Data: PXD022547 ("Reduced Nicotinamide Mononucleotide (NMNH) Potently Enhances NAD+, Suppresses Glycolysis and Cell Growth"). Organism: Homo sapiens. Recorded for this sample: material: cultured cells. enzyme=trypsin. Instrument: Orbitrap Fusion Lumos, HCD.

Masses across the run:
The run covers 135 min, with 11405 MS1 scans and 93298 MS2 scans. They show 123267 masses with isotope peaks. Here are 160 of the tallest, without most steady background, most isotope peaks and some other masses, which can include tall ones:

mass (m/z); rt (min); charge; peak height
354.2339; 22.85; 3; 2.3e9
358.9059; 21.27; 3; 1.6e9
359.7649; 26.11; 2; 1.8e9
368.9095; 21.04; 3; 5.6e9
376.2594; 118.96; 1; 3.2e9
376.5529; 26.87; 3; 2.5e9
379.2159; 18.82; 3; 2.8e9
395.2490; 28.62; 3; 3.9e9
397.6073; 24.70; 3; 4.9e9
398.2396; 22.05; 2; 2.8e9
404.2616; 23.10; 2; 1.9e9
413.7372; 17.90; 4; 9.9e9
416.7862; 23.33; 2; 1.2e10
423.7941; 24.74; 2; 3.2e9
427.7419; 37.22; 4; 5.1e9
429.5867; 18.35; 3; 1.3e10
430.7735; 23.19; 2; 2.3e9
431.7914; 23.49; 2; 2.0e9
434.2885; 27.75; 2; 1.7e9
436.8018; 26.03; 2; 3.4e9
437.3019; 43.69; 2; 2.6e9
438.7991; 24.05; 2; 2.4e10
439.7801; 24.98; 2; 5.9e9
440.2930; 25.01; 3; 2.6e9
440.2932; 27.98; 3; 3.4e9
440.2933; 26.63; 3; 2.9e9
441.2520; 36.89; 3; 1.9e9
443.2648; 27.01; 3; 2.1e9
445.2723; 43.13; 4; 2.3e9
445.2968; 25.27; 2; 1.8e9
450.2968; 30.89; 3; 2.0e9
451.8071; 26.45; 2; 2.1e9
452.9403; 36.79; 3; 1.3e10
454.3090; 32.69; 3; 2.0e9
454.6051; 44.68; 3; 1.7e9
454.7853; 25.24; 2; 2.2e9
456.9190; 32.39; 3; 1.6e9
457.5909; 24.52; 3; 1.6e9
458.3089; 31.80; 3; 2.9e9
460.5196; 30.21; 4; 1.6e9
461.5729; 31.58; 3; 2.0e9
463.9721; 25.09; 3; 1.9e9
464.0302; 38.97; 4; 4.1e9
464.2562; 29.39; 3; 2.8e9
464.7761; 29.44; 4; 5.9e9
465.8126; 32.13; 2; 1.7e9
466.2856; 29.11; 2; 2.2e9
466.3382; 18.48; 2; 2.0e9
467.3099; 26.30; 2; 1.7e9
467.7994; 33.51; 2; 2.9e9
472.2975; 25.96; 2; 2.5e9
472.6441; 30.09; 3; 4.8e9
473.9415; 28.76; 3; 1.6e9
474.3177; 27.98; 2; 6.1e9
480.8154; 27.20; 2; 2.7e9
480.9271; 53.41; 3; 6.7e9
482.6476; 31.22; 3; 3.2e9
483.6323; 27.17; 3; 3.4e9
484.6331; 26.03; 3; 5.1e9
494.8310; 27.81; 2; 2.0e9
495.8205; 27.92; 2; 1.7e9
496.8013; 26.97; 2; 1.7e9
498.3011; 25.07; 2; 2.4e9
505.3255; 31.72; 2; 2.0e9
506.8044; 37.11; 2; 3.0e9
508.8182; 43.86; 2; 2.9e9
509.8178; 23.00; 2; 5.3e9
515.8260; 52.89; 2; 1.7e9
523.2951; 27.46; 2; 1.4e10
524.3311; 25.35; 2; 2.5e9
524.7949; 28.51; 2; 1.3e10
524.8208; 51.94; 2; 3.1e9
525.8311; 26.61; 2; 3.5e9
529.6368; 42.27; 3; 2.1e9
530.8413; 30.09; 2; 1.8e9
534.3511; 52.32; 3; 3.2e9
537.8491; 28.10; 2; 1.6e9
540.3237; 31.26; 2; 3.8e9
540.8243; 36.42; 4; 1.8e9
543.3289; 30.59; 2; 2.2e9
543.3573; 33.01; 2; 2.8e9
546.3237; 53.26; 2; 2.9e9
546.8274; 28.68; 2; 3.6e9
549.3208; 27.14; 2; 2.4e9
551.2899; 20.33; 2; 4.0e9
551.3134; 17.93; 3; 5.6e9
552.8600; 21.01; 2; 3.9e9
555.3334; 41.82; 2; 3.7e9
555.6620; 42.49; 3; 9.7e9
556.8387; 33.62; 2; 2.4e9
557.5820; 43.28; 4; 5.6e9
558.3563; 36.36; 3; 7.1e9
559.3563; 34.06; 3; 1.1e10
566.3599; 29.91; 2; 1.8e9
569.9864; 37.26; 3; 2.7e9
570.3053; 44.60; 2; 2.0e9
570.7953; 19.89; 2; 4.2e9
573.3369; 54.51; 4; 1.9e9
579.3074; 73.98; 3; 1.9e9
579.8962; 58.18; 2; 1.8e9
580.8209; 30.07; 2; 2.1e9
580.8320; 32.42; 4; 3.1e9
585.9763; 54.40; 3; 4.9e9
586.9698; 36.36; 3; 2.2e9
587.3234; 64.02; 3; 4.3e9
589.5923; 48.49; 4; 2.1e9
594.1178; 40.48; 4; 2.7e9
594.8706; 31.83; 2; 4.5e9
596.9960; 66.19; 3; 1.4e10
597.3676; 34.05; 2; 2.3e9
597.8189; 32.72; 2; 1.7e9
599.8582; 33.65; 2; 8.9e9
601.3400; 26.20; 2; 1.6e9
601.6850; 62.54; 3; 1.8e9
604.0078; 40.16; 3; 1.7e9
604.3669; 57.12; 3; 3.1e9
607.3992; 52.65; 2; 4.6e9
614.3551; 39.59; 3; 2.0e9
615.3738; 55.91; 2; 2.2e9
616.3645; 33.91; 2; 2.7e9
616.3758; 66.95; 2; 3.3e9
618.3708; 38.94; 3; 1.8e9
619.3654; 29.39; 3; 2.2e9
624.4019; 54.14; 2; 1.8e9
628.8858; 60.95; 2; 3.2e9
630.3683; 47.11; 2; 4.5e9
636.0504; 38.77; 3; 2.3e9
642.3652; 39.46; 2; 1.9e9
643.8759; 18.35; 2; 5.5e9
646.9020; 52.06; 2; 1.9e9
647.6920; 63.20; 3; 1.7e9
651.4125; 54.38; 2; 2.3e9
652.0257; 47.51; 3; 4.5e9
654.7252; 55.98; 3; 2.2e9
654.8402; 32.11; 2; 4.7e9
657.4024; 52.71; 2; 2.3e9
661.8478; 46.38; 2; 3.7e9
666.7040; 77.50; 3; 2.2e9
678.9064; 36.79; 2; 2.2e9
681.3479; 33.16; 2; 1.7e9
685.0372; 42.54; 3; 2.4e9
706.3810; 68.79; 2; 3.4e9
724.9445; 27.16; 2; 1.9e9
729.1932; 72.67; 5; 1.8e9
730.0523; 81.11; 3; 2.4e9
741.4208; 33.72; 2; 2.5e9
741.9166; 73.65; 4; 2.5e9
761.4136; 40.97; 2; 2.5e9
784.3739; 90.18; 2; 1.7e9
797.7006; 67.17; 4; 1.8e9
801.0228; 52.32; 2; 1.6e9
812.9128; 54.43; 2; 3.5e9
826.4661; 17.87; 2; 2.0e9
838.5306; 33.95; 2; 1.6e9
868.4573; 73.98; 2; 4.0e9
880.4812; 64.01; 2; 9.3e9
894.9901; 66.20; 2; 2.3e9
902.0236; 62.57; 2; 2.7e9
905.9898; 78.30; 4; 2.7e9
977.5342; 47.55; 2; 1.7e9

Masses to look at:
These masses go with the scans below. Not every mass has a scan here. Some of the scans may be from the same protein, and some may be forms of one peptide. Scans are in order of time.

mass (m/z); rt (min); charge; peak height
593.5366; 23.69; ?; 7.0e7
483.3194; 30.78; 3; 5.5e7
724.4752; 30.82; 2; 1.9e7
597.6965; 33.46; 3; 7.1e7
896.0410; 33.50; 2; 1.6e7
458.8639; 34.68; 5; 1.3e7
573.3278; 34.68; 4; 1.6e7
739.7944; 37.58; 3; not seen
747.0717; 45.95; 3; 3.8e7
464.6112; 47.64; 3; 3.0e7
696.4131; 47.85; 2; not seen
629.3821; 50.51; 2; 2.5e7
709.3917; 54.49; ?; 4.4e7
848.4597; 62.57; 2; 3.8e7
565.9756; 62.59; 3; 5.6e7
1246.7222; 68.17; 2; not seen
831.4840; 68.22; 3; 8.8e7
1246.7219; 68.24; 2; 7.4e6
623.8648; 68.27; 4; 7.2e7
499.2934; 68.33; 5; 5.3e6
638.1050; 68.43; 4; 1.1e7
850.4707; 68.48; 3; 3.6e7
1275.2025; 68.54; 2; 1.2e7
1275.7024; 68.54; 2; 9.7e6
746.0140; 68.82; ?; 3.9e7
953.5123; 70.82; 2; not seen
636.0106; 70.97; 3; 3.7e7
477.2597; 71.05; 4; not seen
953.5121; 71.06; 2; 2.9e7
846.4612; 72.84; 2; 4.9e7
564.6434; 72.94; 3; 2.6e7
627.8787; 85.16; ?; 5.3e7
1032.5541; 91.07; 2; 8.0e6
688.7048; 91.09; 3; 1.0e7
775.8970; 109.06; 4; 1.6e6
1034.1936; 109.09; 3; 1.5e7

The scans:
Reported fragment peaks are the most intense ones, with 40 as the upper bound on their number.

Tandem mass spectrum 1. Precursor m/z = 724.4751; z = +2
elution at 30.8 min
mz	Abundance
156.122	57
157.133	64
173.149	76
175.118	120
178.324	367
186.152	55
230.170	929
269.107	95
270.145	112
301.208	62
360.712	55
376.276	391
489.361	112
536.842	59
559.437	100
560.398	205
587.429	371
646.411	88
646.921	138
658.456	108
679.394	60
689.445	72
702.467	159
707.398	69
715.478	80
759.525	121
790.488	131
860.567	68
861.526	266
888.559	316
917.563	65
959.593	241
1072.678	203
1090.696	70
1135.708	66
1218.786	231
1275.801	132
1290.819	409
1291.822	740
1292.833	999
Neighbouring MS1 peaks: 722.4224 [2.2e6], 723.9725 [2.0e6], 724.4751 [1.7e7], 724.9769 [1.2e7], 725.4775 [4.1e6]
ID: [+229.1629]-K[+229.1629]ATEALK[+229.1629]
Probability correct: 0.99
Marked peaks: y1 +K[+229.1629] 376.28; y2 +L 489.36; y3 +A 560.40; y4 +E 689.45; y5 +T 790.49; y6 +A 861.53; b1 +[+229.1629]-K[+229.1629] 587.43; b4 +ATE 888.56; b5 +A 959.59; b6 +L 1072.68; b6++ 536.84; a1 559.44; a4 860.57; prec-H2O++ 715.48; cleaved tag 230.17

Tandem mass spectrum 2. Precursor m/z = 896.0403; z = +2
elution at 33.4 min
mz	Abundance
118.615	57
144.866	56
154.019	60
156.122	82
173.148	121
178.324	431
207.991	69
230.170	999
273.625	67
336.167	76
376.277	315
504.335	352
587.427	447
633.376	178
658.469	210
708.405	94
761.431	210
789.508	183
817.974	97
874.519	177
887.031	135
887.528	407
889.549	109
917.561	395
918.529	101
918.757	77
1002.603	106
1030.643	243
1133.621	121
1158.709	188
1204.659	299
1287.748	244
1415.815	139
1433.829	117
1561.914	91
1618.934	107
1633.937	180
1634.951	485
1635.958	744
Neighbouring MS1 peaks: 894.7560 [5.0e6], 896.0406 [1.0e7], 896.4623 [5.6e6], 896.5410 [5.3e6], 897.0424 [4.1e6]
ID: [+229.1629]-K[+229.1629]AMQIQEQK[+229.1629]
Probability correct: 0.99
Marked peaks: y1 +K[+229.1629] 376.28; y2 +Q 504.34; y3 +E 633.38; y4 +Q 761.43; y5 +I 874.52; y7 +MQ 1133.62; y8 +A 1204.66; b1 +[+229.1629]-K[+229.1629] 587.43; b2 +A 658.47; b3 +M 789.51; b4 +Q 917.56; b5 +I 1030.64; b6 +Q 1158.71; b7 +E 1287.75; b8 +Q 1415.82; b8++ 708.41; prec-H2O++ 887.03; prec-NH3++ 887.53; cleaved tag 230.17

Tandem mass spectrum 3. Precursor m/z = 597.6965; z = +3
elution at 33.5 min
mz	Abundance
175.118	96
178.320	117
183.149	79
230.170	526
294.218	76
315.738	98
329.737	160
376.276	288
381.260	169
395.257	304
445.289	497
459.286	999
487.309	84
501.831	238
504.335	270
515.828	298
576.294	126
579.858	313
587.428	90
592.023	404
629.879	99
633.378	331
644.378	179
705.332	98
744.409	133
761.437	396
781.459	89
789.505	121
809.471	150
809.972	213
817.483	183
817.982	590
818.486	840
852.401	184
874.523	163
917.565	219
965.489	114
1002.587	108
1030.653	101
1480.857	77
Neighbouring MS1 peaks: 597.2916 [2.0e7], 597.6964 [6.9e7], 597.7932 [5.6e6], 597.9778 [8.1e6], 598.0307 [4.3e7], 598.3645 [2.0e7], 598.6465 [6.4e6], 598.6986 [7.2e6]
Same neutral mass as scan 2, at another charge and at about the same time. Recurring here: scan 2's b3, b4, b5, y1, y2, y3, y4 and y5.
ID: [+229.1629]-K[+229.1629]AMQIQEQK[+229.1629]
Probability correct: 0.99
Marked peaks: y1 +K[+229.1629] 376.28; y2 +Q 504.34; y3 +E 633.38; y4 +Q 761.44; y5 +I 874.52; y6 +Q 1002.59; b1 +[+229.1629]-K[+229.1629] 587.43; b1++ 294.22; b2++ +A 329.74; b3 +M 789.51; b3++ 395.26; b4 +Q 917.57; b4++ 459.29; b5 +I 1030.65; b5++ 515.83; b6++ +Q 579.86; b7++ +E 644.38; y2-NH3 487.31; y4-NH3 744.41; prec-NH3+++ 592.02; cleaved tag 230.17

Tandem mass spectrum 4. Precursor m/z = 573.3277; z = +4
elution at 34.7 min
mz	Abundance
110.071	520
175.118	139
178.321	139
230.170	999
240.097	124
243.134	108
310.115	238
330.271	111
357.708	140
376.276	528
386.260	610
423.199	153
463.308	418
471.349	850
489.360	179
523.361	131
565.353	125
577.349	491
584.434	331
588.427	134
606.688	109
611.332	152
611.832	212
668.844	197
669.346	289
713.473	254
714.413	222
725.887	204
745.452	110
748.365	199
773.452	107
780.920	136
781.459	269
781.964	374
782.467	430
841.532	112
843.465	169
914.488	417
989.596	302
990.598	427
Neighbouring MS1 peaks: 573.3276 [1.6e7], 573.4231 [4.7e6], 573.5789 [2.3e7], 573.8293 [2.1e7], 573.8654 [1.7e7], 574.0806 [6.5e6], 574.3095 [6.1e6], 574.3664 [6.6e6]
ID: LK[+229.1629]LEQIDGHIAEHNSK[+229.1629]
Probability correct: 0.99
Marked peaks: y1 +K[+229.1629] 376.28; y2 +S 463.31; y3 +N 577.35; y4 +H 714.41; y4++ 357.71; y6 +AE 914.49; y9++ +GHI 611.33; y10++ +D 668.84; b2 +LK[+229.1629] 471.35; b3 +L 584.43; b4 +E 713.47; b5 +Q 841.53; int. LE 243.13; int. DGH 310.12; int. IDGH 423.20; H immonium 110.07; cleaved tag 230.17; y9++ isotope 611.83; y10++ isotope 669.35

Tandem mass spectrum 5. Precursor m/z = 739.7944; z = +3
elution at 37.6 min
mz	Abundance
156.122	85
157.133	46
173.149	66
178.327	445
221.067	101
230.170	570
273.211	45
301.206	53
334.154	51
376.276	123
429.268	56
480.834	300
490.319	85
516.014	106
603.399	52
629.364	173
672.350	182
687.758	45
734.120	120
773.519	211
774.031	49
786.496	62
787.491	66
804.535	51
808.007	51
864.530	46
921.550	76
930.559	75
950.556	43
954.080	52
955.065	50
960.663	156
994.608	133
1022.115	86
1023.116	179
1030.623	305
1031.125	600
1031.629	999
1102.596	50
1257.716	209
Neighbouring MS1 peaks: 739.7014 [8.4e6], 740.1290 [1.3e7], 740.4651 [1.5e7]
ID: [+229.1629]-AQQDK[+229.1629]LDK[+229.1629]INK[+229.1629]
Probability correct: 0.99
Marked peaks: y1 +K[+229.1629] 376.28; y2 +N 490.32; y3 +I 603.40; y4 +K[+229.1629] 960.66; y4++ 480.83; y7++ +K[+229.1629]LD 773.52; b1 +[+229.1629]-A 301.21; b2 +Q 429.27; b4 +QD 672.35; b7 +K[+229.1629]LD 1257.72; b7++ 629.36; b8++ +K[+229.1629] 808.01; b9++ +I 864.53; b10++ +N 921.55; a1 273.21; prec-NH3+++ 734.12; cleaved tag 230.17

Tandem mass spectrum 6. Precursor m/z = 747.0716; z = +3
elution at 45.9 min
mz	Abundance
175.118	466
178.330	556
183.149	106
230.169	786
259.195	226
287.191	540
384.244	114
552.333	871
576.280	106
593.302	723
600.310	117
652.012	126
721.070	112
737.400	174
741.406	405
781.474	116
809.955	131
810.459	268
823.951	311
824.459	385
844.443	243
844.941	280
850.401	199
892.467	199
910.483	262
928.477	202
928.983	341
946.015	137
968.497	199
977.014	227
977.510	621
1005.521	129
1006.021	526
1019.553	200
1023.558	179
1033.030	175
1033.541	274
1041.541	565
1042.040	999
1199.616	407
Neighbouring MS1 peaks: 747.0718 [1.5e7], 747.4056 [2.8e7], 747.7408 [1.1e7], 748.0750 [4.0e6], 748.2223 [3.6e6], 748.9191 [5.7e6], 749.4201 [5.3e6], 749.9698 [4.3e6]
ID: [+229.1629]-GPPAPSSSLPIRQEPSSFR
Probability correct: 0.90
Marked peaks: y1 +R 175.12; y5 593.30; y7 +QE 850.40; y15++ 844.44; y17++ +PA 928.48; y18++ +P 977.01; b1 +[+229.1629]-G 287.19; b2 +P 384.24; b4 +PA 552.33; b8 910.48; b9 +L 1023.56; b14++ 823.95; b18++ 1033.03; y5-NH3 576.28; y10-NH3 1199.62; y10-NH3++ 600.31; y18-NH3++ 968.50; b8-H2O 892.47; a1 259.20; prec-NH3+++ 741.41; cleaved tag 230.17; b14++ isotope 824.46; y15++ isotope 844.94; y17++ isotope 928.98; b18++ isotope 1033.54

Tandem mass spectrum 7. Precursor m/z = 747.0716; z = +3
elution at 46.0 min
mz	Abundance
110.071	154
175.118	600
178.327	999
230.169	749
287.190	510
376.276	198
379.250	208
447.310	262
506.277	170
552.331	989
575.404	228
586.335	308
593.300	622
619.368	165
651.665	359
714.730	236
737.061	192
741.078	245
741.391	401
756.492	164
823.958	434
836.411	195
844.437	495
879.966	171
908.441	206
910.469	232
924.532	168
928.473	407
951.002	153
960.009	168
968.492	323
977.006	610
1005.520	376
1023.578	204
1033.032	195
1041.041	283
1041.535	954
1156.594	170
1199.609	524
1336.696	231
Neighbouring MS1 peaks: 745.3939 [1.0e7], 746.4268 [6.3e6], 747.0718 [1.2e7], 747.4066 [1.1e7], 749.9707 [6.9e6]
The same precursor as scan 6 and at about the same time. The peaks in common include scan 6's b9, b14++, b18++, y1, y5, y15++, y17++ and y18++.
ID: [+229.1629]-GPPAPSSSLPIRQEPSSFR
Probability correct: 0.90
Marked peaks: y1 +R 175.12; y5 593.30; y15++ 844.44; y16++ +A 879.97; y17++ +P 928.47; y18++ +P 977.01; b1 +[+229.1629]-G 287.19; b4 +PPA 552.33; b8 910.47; b9 +L 1023.58; b14++ 823.96; b18++ 1033.03; y10-NH3 1199.61; y18-NH3++ 968.49; b17-NH3++ 951.00; prec-H2O+++ 741.08; prec-NH3+++ 741.39; cleaved tag 230.17

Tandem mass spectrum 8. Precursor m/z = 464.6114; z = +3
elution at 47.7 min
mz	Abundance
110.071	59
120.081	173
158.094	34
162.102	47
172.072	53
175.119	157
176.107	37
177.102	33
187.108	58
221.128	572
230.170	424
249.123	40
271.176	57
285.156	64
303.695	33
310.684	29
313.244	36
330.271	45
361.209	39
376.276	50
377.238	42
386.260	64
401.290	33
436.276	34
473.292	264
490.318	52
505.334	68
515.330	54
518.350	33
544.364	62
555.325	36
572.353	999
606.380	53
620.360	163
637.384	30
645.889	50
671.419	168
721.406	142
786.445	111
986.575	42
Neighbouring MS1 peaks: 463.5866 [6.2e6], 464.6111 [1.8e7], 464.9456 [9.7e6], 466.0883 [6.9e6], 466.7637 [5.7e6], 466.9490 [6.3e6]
ID: TFK[+229.1629]DVGNLLR
Probability correct: 0.99
Marked peaks: y1 +R 175.12; y3 +LL 401.29; y4 +N 515.33; y5 +G 572.35; y6 +V 671.42; y7 +D 786.45; y9++ +FK[+229.1629] 645.89; b2 +TF 249.12; b3 +K[+229.1629] 606.38; b3++ 303.70; b4 +D 721.41; b4++ 361.21; y1-NH3 158.09; y2-NH3 271.18; y5-NH3 555.33; y9-NH3++ 637.38; a2 221.13; int. GN 172.07; int. GNL 285.16; int. K[+229.1629]D 473.29; int. FK[+229.1629] 505.33; int. FK[+229.1629]D 620.36; F immonium 120.08; cleaved tag 230.17

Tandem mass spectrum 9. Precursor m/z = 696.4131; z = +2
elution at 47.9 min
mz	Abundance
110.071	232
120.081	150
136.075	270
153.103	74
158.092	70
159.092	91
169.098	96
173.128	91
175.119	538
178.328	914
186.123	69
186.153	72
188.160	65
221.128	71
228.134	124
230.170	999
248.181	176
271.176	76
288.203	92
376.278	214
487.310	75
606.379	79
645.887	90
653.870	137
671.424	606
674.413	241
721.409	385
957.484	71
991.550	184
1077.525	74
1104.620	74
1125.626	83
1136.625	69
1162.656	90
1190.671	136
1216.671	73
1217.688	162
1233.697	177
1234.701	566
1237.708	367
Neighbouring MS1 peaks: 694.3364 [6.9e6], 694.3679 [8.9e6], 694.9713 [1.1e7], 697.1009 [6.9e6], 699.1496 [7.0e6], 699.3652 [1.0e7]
Same neutral mass as scan 8, in a different charge state and at about the same time. The peaks in common include that scan's b3, b4, y1, y6 and y9++.
ID: TFK[+229.1629]DVGNLLR
Probability correct: 0.99
Marked peaks: y1 +R 175.12; y2 +L 288.20; y6 671.42; y9++ +FK[+229.1629]D 645.89; b3 +TFK[+229.1629] 606.38; b4 +D 721.41; b7 +VGN 991.55; b8 +L 1104.62; b9 +L 1217.69; y1-NH3 158.09; y2-NH3 271.18; a2 221.13; F immonium 120.08; cleaved tag 230.17

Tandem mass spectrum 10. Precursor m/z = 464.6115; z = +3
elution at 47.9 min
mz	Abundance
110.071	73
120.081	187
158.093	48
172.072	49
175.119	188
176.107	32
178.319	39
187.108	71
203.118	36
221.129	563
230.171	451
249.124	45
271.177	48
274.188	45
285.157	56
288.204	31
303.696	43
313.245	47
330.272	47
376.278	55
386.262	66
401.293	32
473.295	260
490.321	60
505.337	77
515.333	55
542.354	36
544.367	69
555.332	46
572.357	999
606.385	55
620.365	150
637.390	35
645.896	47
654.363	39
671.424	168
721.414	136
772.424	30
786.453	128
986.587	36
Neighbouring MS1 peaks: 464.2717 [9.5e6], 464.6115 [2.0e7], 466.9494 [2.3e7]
The same precursor as scan 8 and at about the same time. Shared peaks include scan 8's b4, y1, y3, y4, y5, y6, y7 and y9++.
ID: TFK[+229.1629]DVGNLLR
Probability correct: 0.99
Marked peaks: y1 +R 175.12; y2 +L 288.20; y3 +L 401.29; y4 +N 515.33; y5 +G 572.36; y6 +V 671.42; y7 +D 786.45; y9++ +FK[+229.1629] 645.90; b2 +TF 249.12; b3 +K[+229.1629] 606.39; b3++ 303.70; b4 +D 721.41; y1-NH3 158.09; y2-NH3 271.18; y5-NH3 555.33; y9-NH3++ 637.39; a2 221.13; int. GN 172.07; int. GNL 285.16; int. K[+229.1629]D 473.30; int. FK[+229.1629] 505.34; int. FK[+229.1629]D 620.37; F immonium 120.08; cleaved tag 230.17

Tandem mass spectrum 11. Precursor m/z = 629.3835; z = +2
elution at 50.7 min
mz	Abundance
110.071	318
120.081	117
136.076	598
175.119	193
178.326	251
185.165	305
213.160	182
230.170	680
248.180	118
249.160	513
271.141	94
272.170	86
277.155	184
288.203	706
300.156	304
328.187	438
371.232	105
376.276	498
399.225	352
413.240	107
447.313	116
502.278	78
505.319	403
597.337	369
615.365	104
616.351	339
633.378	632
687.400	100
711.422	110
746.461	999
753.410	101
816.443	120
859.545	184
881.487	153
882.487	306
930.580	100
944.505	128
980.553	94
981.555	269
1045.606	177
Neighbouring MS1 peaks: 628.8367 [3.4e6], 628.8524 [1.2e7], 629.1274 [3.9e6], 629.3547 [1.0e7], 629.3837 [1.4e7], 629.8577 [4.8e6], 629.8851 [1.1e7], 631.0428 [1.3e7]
ID: VLDAIIQEK[+229.1629]
Probability correct: 0.99
Marked peaks: y1 +K[+229.1629] 376.28; y2 +E 505.32; y3 +Q 633.38; y4 +I 746.46; y5 +I 859.55; y6 +A 930.58; y7 +D 1045.61; b2 +VL 213.16; b3 +D 328.19; b4 +A 399.23; b8 882.49; y3-H2O 615.37; y3-NH3 616.35; a2 185.17; a4 371.23; int. LDA 300.16; int. LDAI 413.24; cleaved tag 230.17

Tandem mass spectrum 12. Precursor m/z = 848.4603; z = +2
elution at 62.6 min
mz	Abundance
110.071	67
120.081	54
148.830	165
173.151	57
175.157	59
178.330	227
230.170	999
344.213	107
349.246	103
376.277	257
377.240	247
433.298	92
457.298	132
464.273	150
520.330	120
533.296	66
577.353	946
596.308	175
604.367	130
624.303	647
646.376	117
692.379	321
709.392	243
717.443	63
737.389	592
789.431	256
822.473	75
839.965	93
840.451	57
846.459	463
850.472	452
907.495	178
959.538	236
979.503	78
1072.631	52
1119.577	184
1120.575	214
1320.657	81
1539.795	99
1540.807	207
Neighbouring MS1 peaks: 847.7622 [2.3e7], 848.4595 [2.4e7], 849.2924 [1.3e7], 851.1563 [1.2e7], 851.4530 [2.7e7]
ID: [+229.1629]-FSC[+57.0215]IIGPN[+0.9840]GSGK[+229.1629]
Probability correct: 0.99
Marked peaks: y1 +K[+229.1629] 376.28; y2 +G 433.30; y3 +S 520.33; y4 +G 577.35; y5 +N[+0.9840] 692.38; y6 +P 789.43; y7 +G 846.46; y8 +I 959.54; y9 +I 1072.63; b1 +[+229.1629]-F 377.24; b2 +S 464.27; b3 +C[+57.0215] 624.30; b4 +I 737.39; b5 +I 850.47; b6 +G 907.50; b8 +PN[+0.9840] 1119.58; b11 +GSG 1320.66; a1 349.25; a3 596.31; a4 709.39; a5 822.47; F immonium 120.08; cleaved tag 230.17; b8 isotope 1120.58

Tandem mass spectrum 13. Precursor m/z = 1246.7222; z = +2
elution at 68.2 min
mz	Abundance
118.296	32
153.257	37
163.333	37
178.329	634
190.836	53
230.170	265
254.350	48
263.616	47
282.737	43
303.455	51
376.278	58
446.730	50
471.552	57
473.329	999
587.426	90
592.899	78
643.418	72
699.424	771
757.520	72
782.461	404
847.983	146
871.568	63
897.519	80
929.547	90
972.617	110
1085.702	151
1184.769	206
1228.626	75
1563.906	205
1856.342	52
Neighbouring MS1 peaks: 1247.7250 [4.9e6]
ID: [+229.1629]-K[+229.1629]GINTLVTYDMVPEPK[+229.1629]
Probability correct: 0.99
Marked peaks: y1 +K[+229.1629] 376.28; y2 +P 473.33; y4 +PE 699.42; y6 +MV 929.55; b1 +[+229.1629]-K[+229.1629] 587.43; b3 +GI 757.52; b4 +N 871.57; b5 +T 972.62; b6 +L 1085.70; b7 +V 1184.77; b8++ +T 643.42; b10 +YD 1563.91; b10++ 782.46; b11++ +M 847.98; b12++ +V 897.52; cleaved tag 230.17

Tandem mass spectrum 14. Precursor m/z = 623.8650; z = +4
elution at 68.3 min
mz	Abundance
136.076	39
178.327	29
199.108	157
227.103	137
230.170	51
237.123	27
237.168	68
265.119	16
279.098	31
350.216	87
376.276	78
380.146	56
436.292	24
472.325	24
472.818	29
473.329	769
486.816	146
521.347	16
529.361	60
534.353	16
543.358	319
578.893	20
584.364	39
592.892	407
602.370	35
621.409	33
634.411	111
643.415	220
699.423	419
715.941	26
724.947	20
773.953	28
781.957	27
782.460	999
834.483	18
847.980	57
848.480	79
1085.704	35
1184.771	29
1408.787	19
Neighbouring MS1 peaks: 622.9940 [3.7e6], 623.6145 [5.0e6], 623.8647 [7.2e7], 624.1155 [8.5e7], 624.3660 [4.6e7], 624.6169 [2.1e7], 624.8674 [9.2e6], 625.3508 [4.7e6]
The same neutral mass as scan 13, in a different charge state and at about the same time. Recurring here: that scan's b6, b7, b8++, b10++, b11++, y1, y2 and y4.
ID: [+229.1629]-K[+229.1629]GINTLVTYDMVPEPK[+229.1629]
Probability correct: 0.99
Marked peaks: y1 +K[+229.1629] 376.28; y2 +P 473.33; y2++ 237.17; y3 +E 602.37; y4 +P 699.42; y4++ 350.22; b4++ 436.29; b5++ +T 486.82; b6 +L 1085.70; b6++ 543.36; b7 +V 1184.77; b7++ 592.89; b8++ +T 643.42; b9++ +Y 724.95; b10++ +D 782.46; b11++ +M 847.98; y3-H2O 584.36; b6-H2O++ 534.35; b8-H2O++ 634.41; b9-H2O++ 715.94; b10-NH3++ 773.95; int. PE-CO 199.11; int. PE 227.10; int. TY-CO 237.12; int. TY 265.12; int. YD 279.10; int. TYD 380.15; Y immonium 136.08; cleaved tag 230.17; b11++ isotope 848.48

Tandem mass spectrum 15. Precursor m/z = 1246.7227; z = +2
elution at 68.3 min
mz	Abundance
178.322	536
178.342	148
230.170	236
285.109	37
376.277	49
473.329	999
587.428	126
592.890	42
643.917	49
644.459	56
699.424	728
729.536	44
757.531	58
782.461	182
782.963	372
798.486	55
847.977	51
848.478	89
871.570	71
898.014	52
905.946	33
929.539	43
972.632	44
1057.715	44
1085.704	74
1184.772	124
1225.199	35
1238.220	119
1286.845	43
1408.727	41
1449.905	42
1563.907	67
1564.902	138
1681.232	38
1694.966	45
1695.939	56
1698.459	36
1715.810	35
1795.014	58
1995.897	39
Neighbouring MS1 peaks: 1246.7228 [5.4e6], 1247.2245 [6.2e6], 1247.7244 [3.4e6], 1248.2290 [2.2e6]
Same neutral mass as scan 14, at another charge and at about the same time. The peaks in common include scan 14's b6, b7, b10++, b11++, y1, y2 and y4.
ID: [+229.1629]-K[+229.1629]GINTLVTYDMVPEPK[+229.1629]
Probability correct: 0.99
Marked peaks: y1 +K[+229.1629] 376.28; y2 +P 473.33; y4 +PE 699.42; y5 +V 798.49; y6 +M 929.54; b1 +[+229.1629]-K[+229.1629] 587.43; b2 +G 644.46; b3 +I 757.53; b4 +N 871.57; b5 +T 972.63; b6 +L 1085.70; b7 +V 1184.77; b10 +TYD 1563.91; b10++ 782.46; b11 +M 1694.97; b11++ 847.98; a3 729.54; a6 1057.72; prec-NH3++ 1238.22; cleaved tag 230.17; b11++ isotope 848.48

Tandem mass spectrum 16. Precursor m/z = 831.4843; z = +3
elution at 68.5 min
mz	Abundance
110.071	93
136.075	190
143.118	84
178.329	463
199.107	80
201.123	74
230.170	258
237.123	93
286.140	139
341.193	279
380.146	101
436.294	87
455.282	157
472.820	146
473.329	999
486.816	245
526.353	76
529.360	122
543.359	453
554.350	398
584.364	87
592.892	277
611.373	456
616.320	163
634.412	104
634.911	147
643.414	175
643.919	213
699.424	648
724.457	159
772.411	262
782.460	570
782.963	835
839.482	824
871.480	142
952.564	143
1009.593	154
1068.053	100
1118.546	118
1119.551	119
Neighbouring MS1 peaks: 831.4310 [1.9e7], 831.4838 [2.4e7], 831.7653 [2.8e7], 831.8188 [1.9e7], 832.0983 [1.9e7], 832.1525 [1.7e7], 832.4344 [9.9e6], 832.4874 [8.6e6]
Same neutral mass as scan 14, in a different charge state and at about the same time. Recurring here: scan 14's b4++, b5++, b6++, b7++, b8++, b10++, y2 and y4.
ID: [+229.1629]-K[+229.1629]GINTLVTYDMVPEPK[+229.1629]
Probability correct: 0.99
Marked peaks: y2 +PK[+229.1629] 473.33; y4 +PE 699.42; b4++ 436.29; b5++ +T 486.82; b6++ +L 543.36; b7++ +V 592.89; b8++ +T 643.41; b10++ +YD 782.46; y3-H2O 584.36; b8-H2O++ 634.41; int. VT 201.12; int. TYD 380.15; Y immonium 136.08; cleaved tag 230.17; b8-H2O++ isotope 634.91; b8++ isotope 643.92; b10++ isotope 782.96

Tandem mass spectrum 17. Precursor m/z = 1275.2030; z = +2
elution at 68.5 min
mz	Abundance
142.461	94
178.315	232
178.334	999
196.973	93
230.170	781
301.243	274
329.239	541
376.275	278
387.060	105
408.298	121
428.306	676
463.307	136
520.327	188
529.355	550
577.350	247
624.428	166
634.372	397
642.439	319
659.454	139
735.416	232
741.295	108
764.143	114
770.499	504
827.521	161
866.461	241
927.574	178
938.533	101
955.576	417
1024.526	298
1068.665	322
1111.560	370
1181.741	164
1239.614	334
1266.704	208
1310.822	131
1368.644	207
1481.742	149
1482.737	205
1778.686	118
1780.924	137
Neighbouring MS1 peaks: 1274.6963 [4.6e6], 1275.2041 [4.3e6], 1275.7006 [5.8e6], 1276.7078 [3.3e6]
ID: [+229.1629]-VVTLQGQIIEQSGTMTGGGSK[+229.1629]
Probability correct: 0.99
Marked peaks: y1 +K[+229.1629] 376.28; y2 +S 463.31; y3 +G 520.33; y4 +G 577.35; y5 +G 634.37; y6 +T 735.42; y7 +M 866.46; y9 +GT 1024.53; y10 +S 1111.56; y11 +Q 1239.61; y13 +IE 1481.74; b1 +[+229.1629]-V 329.24; b2 +V 428.31; b3 +T 529.36; b4 +L 642.44; b5 +Q 770.50; b6 +G 827.52; b7 +Q 955.58; b8 +I 1068.67; b9 +I 1181.74; b4-H2O 624.43; a1 301.24; prec-NH3++ 1266.70; cleaved tag 230.17; y13 isotope 1482.74

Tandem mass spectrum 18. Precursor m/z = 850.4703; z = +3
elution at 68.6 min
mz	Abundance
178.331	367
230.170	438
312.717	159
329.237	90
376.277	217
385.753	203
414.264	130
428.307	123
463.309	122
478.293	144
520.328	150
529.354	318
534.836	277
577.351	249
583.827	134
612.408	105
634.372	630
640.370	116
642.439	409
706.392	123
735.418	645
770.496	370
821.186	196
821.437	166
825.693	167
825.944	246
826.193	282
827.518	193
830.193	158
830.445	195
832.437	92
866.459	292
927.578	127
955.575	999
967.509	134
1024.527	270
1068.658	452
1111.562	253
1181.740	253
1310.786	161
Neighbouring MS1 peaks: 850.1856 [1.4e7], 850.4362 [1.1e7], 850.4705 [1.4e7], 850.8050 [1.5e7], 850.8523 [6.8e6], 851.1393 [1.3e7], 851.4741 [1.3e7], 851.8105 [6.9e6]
The same neutral mass as scan 17, at another charge and at about the same time. The peaks in common include that scan's y2, y3, y4, y5, y6, y7, y9 and y10.
ID: [+229.1629]-VVTLQGQIIEQSGTMTGGGSK[+229.1629]
Probability correct: 0.99
Marked peaks: y1 +K[+229.1629] 376.28; y2 +S 463.31; y3 +G 520.33; y4 +G 577.35; y5 +G 634.37; y6 +T 735.42; y7 +M 866.46; y8 +T 967.51; y9 +G 1024.53; y10 +S 1111.56; b1 +[+229.1629]-V 329.24; b2 +V 428.31; b3 +T 529.35; b4 +L 642.44; b5 +Q 770.50; b6 +G 827.52; b7 +Q 955.58; b8 +I 1068.66; b9 +I 1181.74; b10 +E 1310.79; a7 927.58; cleaved tag 230.17

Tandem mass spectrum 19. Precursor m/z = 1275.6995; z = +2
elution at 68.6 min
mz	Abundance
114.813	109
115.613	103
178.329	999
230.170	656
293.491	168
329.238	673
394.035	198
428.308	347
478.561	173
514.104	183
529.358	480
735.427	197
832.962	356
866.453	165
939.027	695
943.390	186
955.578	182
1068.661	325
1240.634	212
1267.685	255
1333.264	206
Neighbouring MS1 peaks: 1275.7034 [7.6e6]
ID: [+229.1629]-VVTLQGQIIEQSGTMTGGGSK[+229.1629] via the M+1 peak
Probability correct: 0.80
Not ruled out: [+229.1629]-VVTLQGQIIEQ[+0.9840]SGTMTGGGSK[+229.1629] (0.10)
Marked peaks under the best match: y6 735.43; y7 +M 866.45; b1 +[+229.1629]-V 329.24; b2 +V 428.31; b3 +T 529.36; b7 955.58; b8 +I 1068.66; cleaved tag 230.17

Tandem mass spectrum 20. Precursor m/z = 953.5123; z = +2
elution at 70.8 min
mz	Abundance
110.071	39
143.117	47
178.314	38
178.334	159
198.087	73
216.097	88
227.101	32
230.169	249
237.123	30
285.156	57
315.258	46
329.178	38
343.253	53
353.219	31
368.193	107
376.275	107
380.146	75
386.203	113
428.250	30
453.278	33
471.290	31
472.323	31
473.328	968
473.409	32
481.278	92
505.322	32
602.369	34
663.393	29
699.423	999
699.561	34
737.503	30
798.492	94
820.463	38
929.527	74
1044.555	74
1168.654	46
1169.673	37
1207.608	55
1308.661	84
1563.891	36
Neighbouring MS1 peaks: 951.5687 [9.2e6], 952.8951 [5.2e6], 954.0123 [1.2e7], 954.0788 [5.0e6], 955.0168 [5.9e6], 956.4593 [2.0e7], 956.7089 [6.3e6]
Relative to scan 13, the neutral mass is about 586.42 Da lighter. The peaks in common include that scan's y1, y2, y4 and y6. Moved by the same mass: that scan's b4 to 285.16 (b3 here), b5 to 386.20 (b4 here).
ID: GINTLVTYDMVPEPK[+229.1629]
Probability correct: 0.99
Marked peaks: y1 +K[+229.1629] 376.28; y2 +P 473.33; y3 +E 602.37; y4 +P 699.42; y5 +V 798.49; y6 +M 929.53; y7 +D 1044.56; y9 +TY 1308.66; b3 +GIN 285.16; b4 +T 386.20; b11 1207.61; b4-H2O 368.19; b5-H2O 481.28; a2 143.12; int. NT-H2O 198.09; int. NT 216.10; int. PE 227.10; int. TYD 380.15; int. NTLV 428.25; cleaved tag 230.17

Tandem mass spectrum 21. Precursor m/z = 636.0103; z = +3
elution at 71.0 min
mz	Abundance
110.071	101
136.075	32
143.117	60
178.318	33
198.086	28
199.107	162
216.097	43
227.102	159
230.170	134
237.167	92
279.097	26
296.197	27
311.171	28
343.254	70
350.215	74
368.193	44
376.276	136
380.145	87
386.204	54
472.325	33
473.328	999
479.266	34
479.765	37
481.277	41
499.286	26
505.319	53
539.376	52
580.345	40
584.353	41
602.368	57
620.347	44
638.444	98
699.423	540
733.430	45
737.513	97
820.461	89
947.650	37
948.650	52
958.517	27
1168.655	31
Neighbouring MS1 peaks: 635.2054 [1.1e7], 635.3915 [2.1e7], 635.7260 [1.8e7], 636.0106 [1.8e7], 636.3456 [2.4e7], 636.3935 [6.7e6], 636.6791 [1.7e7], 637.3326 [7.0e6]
The same neutral mass as scan 20, at another charge and at about the same time. The peaks in common include that scan's b4, y1, y2, y3 and y4.
ID: GINTLVTYDMVPEPK[+229.1629]
Probability correct: 0.90
Marked peaks: y1 +K[+229.1629] 376.28; y2 +P 473.33; y2++ 237.17; y3 +E 602.37; y4 +P 699.42; y4++ 350.22; b4 386.20; b5 +L 499.29; b4-H2O 368.19; b5-H2O 481.28; b6-H2O 580.35; a2 143.12; int. NT-H2O 198.09; int. PE-CO 199.11; int. NT 216.10; int. PE 227.10; int. YD 279.10; int. TYD 380.15; Y immonium 136.08; cleaved tag 230.17

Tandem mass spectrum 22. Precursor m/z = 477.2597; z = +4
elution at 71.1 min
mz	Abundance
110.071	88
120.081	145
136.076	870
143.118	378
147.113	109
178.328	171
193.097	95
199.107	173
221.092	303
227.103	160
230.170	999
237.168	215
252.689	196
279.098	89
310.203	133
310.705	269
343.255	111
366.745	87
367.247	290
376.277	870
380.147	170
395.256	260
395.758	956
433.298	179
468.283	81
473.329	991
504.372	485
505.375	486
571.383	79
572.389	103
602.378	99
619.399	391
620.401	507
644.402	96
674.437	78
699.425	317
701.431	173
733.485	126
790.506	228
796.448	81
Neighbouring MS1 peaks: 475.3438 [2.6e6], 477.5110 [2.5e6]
The same neutral mass as scan 20, in a different charge state and at about the same time. The peaks in common include scan 20's y1, y2, y3 and y4.
ID: GINTLVTYDMVPEPK[+229.1629]
Probability correct: 0.80
Marked peaks: y1 +K[+229.1629] 376.28; y2 +P 473.33; y2++ 237.17; y3 +E 602.38; y4 +P 699.43; a2 143.12; int. TYD 380.15; Y immonium 136.08; cleaved tag 230.17

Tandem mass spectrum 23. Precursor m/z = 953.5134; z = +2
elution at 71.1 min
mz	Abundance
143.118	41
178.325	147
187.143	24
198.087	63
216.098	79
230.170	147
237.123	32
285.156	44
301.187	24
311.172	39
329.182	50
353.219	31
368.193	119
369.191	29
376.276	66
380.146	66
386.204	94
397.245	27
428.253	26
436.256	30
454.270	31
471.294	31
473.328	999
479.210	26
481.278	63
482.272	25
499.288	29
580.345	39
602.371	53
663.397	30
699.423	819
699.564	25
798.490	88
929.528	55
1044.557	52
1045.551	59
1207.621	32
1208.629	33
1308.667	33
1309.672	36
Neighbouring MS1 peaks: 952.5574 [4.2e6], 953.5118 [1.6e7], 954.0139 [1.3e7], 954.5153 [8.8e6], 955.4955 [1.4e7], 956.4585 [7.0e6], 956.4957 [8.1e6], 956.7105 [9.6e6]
Same precursor as scan 20 and at about the same time. Recurring here: that scan's y1, y2, y3, y4, y5, y6, y7 and y9.
ID: GINTLVTYDMVPEPK[+229.1629]
Probability correct: 0.99
Marked peaks: y1 +K[+229.1629] 376.28; y2 +P 473.33; y3 +E 602.37; y4 +P 699.42; y5 +V 798.49; y6 +M 929.53; y7 +D 1044.56; y9 +TY 1308.67; b3 +GIN 285.16; b4 +T 386.20; b5 +L 499.29; b4-H2O 368.19; b5-H2O 481.28; b6-H2O 580.35; a2 143.12; a5 471.29; int. NT-H2O 198.09; int. NT 216.10; int. INT-H2O 311.17; int. INT 329.18; int. TYD 380.15; int. NTLV 428.25; int. VTYD 479.21; cleaved tag 230.17; y9 isotope 1309.67

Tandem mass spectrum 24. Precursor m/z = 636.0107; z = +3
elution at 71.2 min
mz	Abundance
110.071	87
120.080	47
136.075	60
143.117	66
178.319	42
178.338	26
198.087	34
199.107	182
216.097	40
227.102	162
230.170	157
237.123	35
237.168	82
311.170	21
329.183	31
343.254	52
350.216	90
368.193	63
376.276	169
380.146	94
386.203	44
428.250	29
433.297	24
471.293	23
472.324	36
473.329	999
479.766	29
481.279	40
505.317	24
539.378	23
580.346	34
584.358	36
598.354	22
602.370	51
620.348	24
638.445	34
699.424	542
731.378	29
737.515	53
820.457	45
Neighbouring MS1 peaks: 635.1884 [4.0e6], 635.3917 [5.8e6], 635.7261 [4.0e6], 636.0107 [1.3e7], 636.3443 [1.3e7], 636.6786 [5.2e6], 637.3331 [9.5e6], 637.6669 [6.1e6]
The same neutral mass as scan 20, in a different charge state and at about the same time. Recurring here: that scan's b4, y1, y2, y3 and y4.
ID: GINTLVTYDMVPEPK[+229.1629]
Probability correct: 0.90
Marked peaks: y1 +K[+229.1629] 376.28; y2 +P 473.33; y2++ 237.17; y3 +E 602.37; y4 +P 699.42; y4++ 350.22; b4 386.20; b6 +LV 598.35; y3-H2O 584.36; b4-H2O 368.19; b5-H2O 481.28; b6-H2O 580.35; a2 143.12; int. NT-H2O 198.09; int. PE-CO 199.11; int. NT 216.10; int. PE 227.10; int. INT-H2O 311.17; int. INT 329.18; int. TYD 380.15; int. NTLV 428.25; Y immonium 136.08; cleaved tag 230.17

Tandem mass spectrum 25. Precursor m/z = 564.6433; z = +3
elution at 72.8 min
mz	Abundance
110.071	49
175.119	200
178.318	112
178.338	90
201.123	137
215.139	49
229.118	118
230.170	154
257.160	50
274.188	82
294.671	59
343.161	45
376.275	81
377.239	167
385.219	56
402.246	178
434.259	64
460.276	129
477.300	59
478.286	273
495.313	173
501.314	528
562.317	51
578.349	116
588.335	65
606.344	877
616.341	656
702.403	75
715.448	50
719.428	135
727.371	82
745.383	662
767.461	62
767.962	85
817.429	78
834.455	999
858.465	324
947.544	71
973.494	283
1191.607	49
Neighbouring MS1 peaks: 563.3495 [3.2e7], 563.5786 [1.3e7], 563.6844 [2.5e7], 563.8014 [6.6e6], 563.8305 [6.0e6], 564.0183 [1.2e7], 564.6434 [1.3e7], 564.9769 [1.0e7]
ID: [+229.1629]-FTQLDLEDVQVR
Probability correct: 0.99
Marked peaks: y1 +R 175.12; y2 +V 274.19; y3 +Q 402.25; y4 +V 501.31; y5 +D 616.34; y6 +E 745.38; y7 +L 858.47; y8 +D 973.49; b1 +[+229.1629]-F 377.24; b2 +T 478.29; b3 +Q 606.34; b4 +L 719.43; b5 +D 834.46; b6 +L 947.54; b8 +ED 1191.61; y2-NH3 257.16; y3-NH3 385.22; y6-H2O 727.37; b2-H2O 460.28; b3-H2O 588.34; b4-NH3 702.40; b5-NH3 817.43; a3 578.35; int. LD-CO 201.12; int. LD 229.12; int. DVQ 343.16; cleaved tag 230.17

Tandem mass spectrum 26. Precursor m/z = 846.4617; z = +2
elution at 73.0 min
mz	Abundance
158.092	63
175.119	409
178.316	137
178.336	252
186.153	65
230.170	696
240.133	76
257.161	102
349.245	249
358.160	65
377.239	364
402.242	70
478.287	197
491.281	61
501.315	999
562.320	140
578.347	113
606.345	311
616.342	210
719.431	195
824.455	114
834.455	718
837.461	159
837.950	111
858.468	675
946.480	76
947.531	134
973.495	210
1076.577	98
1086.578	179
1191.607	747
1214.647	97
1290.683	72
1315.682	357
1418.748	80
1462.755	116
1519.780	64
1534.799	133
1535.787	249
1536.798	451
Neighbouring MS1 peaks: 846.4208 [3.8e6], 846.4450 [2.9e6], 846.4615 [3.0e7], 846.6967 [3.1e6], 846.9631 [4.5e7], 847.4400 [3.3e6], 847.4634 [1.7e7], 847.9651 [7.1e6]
Same neutral mass as scan 25, at another charge and at about the same time. Recurring here: that scan's b6, b8, y1, y3, y4, y5, y7 and y8.
ID: [+229.1629]-FTQLDLEDVQVR
Probability correct: 0.99
Marked peaks: y1 +R 175.12; y3 +QV 402.24; y4 +V 501.32; y5 +D 616.34; y7 +LE 858.47; y8 +D 973.50; y9 +L 1086.58; y10 +Q 1214.65; y11 +T 1315.68; b1 +[+229.1629]-F 377.24; b2 +T 478.29; b3 +Q 606.35; b4 +L 719.43; b5 +D 834.46; b6 +L 947.53; b7 +E 1076.58; b8 +D 1191.61; b9 +V 1290.68; b10 +Q 1418.75; y1-NH3 158.09; y2-NH3 257.16; a1 349.25; a3 578.35; prec-H2O++ 837.46; prec-NH3++ 837.95; int. DLE 358.16; cleaved tag 230.17

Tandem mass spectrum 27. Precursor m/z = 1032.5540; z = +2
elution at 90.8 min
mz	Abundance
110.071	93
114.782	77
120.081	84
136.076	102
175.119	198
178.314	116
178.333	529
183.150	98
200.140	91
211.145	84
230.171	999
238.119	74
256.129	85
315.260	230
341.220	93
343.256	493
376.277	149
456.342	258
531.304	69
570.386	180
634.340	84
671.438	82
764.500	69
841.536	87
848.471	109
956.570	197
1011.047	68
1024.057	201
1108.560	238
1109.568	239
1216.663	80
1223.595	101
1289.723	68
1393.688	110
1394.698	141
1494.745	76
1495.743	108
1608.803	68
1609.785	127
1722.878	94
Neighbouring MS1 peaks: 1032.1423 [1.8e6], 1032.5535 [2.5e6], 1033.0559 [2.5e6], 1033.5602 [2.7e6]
ID: [+229.1629]-ILNTGLDMETLSIC[+57.0215]VR
Probability correct: 0.99
Marked peaks: y1 +R 175.12; y5 634.34; y7 +TL 848.47; y9 +ME 1108.56; y10 +D 1223.60; y12 +GL 1393.69; y13 +T 1494.75; y14 +N 1608.80; b1 +[+229.1629]-I 343.26; b2 +L 456.34; b3 +N 570.39; b4 +T 671.44; b6 +GL 841.54; b7 +D 956.57; b9 +ME 1216.66; a1 315.26; prec-NH3++ 1024.06; cleaved tag 230.17; y9 isotope 1109.57; y12 isotope 1394.70; y13 isotope 1495.74

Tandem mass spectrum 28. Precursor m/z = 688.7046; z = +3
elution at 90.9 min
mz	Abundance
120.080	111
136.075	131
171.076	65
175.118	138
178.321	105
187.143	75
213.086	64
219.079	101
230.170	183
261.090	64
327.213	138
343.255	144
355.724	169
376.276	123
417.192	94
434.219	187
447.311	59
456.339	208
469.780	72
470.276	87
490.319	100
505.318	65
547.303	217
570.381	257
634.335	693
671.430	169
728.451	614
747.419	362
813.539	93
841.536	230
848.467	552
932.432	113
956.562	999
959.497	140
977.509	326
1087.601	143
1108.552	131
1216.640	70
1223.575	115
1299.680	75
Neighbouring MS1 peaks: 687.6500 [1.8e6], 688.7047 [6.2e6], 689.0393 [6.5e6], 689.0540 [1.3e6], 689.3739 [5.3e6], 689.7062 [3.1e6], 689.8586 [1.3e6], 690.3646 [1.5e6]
The same neutral mass as scan 27, at another charge and at about the same time. The peaks in common include that scan's b6, b7, b9, y1, y5, y7, y9 and y10.
ID: [+229.1629]-ILNTGLDMETLSIC[+57.0215]VR
Probability correct: 0.99
Marked peaks: y1 +R 175.12; y3 +C[+57.0215]V 434.22; y4 +I 547.30; y5 +S 634.34; y6 +L 747.42; y7 +T 848.47; y8 +E 977.51; y9 +M 1108.55; y10 +D 1223.58; b1 +[+229.1629]-I 343.26; b2 +L 456.34; b3 +N 570.38; b4 +T 671.43; b5 +G 728.45; b6 +L 841.54; b7 +D 956.56; b8 +M 1087.60; b9 +E 1216.64; y3-NH3 417.19; y8-H2O 959.50; b10-H2O 1299.68; a6 813.54; int. ME 261.09; cleaved tag 230.17

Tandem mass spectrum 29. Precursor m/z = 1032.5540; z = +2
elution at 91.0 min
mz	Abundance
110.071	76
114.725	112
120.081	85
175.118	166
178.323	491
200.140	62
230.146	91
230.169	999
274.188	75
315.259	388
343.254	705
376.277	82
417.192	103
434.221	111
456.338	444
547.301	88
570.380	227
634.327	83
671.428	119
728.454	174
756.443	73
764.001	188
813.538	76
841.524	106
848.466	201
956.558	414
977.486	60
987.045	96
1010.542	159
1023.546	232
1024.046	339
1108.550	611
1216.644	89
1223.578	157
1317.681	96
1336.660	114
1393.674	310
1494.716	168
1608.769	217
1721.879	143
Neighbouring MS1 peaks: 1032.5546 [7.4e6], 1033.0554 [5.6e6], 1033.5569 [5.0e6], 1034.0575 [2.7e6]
Same precursor as scan 27 and at about the same time. The peaks in common include that scan's y1, y5, y7, y9, y10, y12, y13 and y14.
ID: [+229.1629]-ILNTGLDMETLSIC[+57.0215]VR
Probability correct: 0.99
Marked peaks: y1 +R 175.12; y2 +V 274.19; y3 +C[+57.0215] 434.22; y4 +I 547.30; y5 +S 634.33; y7 +TL 848.47; y9 +ME 1108.55; y10 +D 1223.58; y11 +L 1336.66; y12 +G 1393.67; y13 +T 1494.72; y14 +N 1608.77; y15 +L 1721.88; b1 +[+229.1629]-I 343.25; b2 +L 456.34; b3 +N 570.38; b4 +T 671.43; b5 +G 728.45; b6 +L 841.52; b7 +D 956.56; b9 +ME 1216.64; b10 +T 1317.68; y3-NH3 417.19; a1 315.26; a6 813.54; prec-H2O++ 1023.55; prec-NH3++ 1024.05; cleaved tag 230.17

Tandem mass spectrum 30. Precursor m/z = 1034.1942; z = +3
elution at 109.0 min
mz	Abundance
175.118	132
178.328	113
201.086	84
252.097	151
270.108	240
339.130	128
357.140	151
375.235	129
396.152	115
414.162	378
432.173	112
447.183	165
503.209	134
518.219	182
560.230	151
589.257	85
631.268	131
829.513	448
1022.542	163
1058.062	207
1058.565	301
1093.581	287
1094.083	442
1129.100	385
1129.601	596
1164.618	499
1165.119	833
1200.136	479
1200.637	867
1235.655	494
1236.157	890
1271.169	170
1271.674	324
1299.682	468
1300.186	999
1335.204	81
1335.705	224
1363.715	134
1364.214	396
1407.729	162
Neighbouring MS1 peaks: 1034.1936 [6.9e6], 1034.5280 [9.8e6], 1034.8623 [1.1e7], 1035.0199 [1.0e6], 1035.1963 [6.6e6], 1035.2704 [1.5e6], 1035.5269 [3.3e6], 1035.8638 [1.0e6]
ID: [+42.0106]-ASSSGAGAAAAAAAANLNAVRETMDVLLEISR
Probability correct: 0.90
Marked peaks: y1 +R 175.12; y3 +IS 375.24; y7 829.51; y18++ 1022.54; y19++ +A 1058.06; y20++ +A 1093.58; y21++ +A 1129.10; y22++ +A 1164.62; y23++ +A 1200.14; y24++ +A 1235.66; y25++ +A 1271.17; y26++ +G 1299.68; y27++ +A 1335.20; y28++ +G 1363.72; b2 +[+42.0106]-AS 201.09; b5 +SSG 432.17; b6 +A 503.21; b7 +G 560.23; b8 +A 631.27; b3-H2O 270.11; b4-H2O 357.14; b5-H2O 414.16; y19++ isotope 1058.57; y20++ isotope 1094.08; y21++ isotope 1129.60; y22++ isotope 1165.12; y23++ isotope 1200.64; y24++ isotope 1236.16; y25++ isotope 1271.67; y26++ isotope 1300.19; y27++ isotope 1335.71; y28++ isotope 1364.21

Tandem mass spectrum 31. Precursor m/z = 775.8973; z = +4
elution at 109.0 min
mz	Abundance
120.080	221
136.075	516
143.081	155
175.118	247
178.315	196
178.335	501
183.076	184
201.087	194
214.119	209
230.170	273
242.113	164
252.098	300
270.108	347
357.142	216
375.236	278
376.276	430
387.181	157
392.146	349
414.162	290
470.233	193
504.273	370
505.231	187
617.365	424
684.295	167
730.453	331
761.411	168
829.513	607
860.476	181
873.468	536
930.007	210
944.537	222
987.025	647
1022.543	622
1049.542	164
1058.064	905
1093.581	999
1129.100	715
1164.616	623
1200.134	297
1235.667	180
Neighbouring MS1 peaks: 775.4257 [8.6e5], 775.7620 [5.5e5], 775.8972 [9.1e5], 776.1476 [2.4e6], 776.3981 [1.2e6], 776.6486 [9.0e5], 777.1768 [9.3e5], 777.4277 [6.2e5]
The same neutral mass as scan 30, at another charge and at about the same time. The peaks in common include that scan's y7, y18++, y19++, y20++, y21++, y22++, y23++ and y24++.
ID: [+42.0106]-ASSSGAGAAAAAAAANLNAVRETMDVLLEISR
Probability correct: 0.99
Marked peaks: y1 +R 175.12; y3 +IS 375.24; y4 +E 504.27; y5 +L 617.37; y6 +L 730.45; y7 +V 829.51; y8 +D 944.54; y15++ 873.47; y16++ +L 930.01; y17++ +N 987.03; y18++ +A 1022.54; y19++ +A 1058.06; y20++ +A 1093.58; y21++ +A 1129.10; y22++ +A 1164.62; y23++ +A 1200.13; y24++ +A 1235.67; b2 +[+42.0106]-AS 201.09; y19-NH3++ 1049.54; b2-H2O 183.08; b3-H2O 270.11; b4-H2O 357.14; b5-H2O 414.16; b9-H2O 684.30; int. AA 143.08; int. AAA 214.12

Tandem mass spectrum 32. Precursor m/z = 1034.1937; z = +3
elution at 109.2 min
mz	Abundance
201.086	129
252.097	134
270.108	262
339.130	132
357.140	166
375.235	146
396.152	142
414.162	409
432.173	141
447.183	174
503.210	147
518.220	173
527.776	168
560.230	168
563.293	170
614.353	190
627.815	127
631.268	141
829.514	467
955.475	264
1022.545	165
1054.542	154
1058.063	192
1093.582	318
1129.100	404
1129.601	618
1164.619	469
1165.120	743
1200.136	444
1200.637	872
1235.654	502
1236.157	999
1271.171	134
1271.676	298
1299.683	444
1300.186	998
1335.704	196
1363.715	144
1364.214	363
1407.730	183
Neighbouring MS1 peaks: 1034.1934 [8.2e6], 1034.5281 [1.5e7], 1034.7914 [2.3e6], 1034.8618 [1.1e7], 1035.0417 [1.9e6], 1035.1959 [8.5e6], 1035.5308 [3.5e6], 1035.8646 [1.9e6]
The same neutral mass as scan 31, at another charge and at about the same time. Recurring here: that scan's y7, y18++, y19++, y20++, y21++, y22++, y23++ and y24++.
ID: [+42.0106]-ASSSGAGAAAAAAAANLNAVRETMDVLLEISR
Probability correct: 0.90
Marked peaks: y3 +ISR 375.24; y7 829.51; y18++ 1022.55; y19++ +A 1058.06; y20++ +A 1093.58; y21++ +A 1129.10; y22++ +A 1164.62; y23++ +A 1200.14; y24++ +A 1235.65; y25++ +A 1271.17; y26++ +G 1299.68; y28++ +GA 1363.72; b2 +[+42.0106]-AS 201.09; b5 +SSG 432.17; b6 +A 503.21; b7 +G 560.23; b8 +A 631.27; b3-H2O 270.11; b4-H2O 357.14; b5-H2O 414.16; y21++ isotope 1129.60; y22++ isotope 1165.12; y23++ isotope 1200.64; y24++ isotope 1236.16; y25++ isotope 1271.68; y26++ isotope 1300.19; y28++ isotope 1364.21

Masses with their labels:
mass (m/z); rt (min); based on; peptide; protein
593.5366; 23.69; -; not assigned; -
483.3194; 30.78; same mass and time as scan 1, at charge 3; [+229.1629]-K[+229.1629]ATEALK[+229.1629]; MZT1 (or a close relative)
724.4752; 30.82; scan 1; [+229.1629]-K[+229.1629]ATEALK[+229.1629]; MZT1 (or a close relative)
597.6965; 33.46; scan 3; [+229.1629]-K[+229.1629]AMQIQEQK[+229.1629]; SMC4
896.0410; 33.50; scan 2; [+229.1629]-K[+229.1629]AMQIQEQK[+229.1629]; SMC4
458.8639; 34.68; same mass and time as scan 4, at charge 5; LK[+229.1629]LEQIDGHIAEHNSK[+229.1629]; SMC4
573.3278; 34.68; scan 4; LK[+229.1629]LEQIDGHIAEHNSK[+229.1629]; SMC4
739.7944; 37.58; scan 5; [+229.1629]-AQQDK[+229.1629]LDK[+229.1629]INK[+229.1629]; SMC4
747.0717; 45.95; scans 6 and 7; [+229.1629]-GPPAPSSSLPIRQEPSSFR; CTDP1
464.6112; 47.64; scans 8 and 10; TFK[+229.1629]DVGNLLR; SMC4
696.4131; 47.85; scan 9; TFK[+229.1629]DVGNLLR; SMC4
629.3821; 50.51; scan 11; VLDAIIQEK[+229.1629]; SMC4
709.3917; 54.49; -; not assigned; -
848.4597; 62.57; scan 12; [+229.1629]-FSC[+57.0215]IIGPN[+0.9840]GSGK[+229.1629]; SMC4
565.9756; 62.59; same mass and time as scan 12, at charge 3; [+229.1629]-FSC[+57.0215]IIGPN[+0.9840]GSGK[+229.1629]; SMC4
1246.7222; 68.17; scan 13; [+229.1629]-K[+229.1629]GINTLVTYDMVPEPK[+229.1629]; COX5A
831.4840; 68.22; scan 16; [+229.1629]-K[+229.1629]GINTLVTYDMVPEPK[+229.1629]; COX5A
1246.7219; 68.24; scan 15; [+229.1629]-K[+229.1629]GINTLVTYDMVPEPK[+229.1629]; COX5A
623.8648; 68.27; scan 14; [+229.1629]-K[+229.1629]GINTLVTYDMVPEPK[+229.1629]; COX5A
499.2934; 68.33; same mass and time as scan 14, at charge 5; [+229.1629]-K[+229.1629]GINTLVTYDMVPEPK[+229.1629]; COX5A
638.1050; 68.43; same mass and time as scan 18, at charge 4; [+229.1629]-VVTLQGQIIEQSGTMTGGGSK[+229.1629]; SMC4
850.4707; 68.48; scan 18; [+229.1629]-VVTLQGQIIEQSGTMTGGGSK[+229.1629]; SMC4
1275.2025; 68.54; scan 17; [+229.1629]-VVTLQGQIIEQSGTMTGGGSK[+229.1629]; SMC4
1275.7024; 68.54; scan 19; [+229.1629]-VVTLQGQIIEQSGTMTGGGSK[+229.1629] via the M+1 peak (uncertain); SMC4
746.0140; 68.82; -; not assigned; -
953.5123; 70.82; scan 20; GINTLVTYDMVPEPK[+229.1629]; COX5A
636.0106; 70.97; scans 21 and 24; GINTLVTYDMVPEPK[+229.1629]; COX5A
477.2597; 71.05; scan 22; GINTLVTYDMVPEPK[+229.1629] (uncertain); COX5A, if the peptide is right
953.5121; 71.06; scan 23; GINTLVTYDMVPEPK[+229.1629]; COX5A
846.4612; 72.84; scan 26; [+229.1629]-FTQLDLEDVQVR; SMC4
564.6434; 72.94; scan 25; [+229.1629]-FTQLDLEDVQVR; SMC4
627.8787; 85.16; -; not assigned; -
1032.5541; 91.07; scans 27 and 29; [+229.1629]-ILNTGLDMETLSIC[+57.0215]VR; MZT1
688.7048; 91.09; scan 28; [+229.1629]-ILNTGLDMETLSIC[+57.0215]VR; MZT1
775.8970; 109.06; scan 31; [+42.0106]-ASSSGAGAAAAAAAANLNAVRETMDVLLEISR; MZT1
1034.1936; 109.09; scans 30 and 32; [+42.0106]-ASSSGAGAAAAAAAANLNAVRETMDVLLEISR; MZT1

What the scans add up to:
- Scans 1, 27, 28, 29, 30, 31 and 32: 3 peptides of Mitotic-spindle organizing protein 1 (MZT1, Q08AG7). These scans cover residues 2-49 and 69-75 of its 82 residues. 1 of the peptides could also come from a close relative.
- Scans 2, 3, 4, 5, 8, 9, 10, 11, 12, 17, 18, 19, 25 and 26: 8 peptides of Structural maintenance of chromosomes protein 4 (SMC4, Q9NTJ3). These scans cover residues 108-119, 205-214, 390-401, 599-607, 737-757, 789-797, 901-911 and 1016-1031 of its 1288 residues.
- Scans 13, 14, 15, 16, 20, 21, 23 and 24: 2 peptides of Cytochrome c oxidase subunit 5A, mitochondrial (COX5A, P20674). These scans cover residues 72-87 of its 150 residues. Scan 22 may belong here too.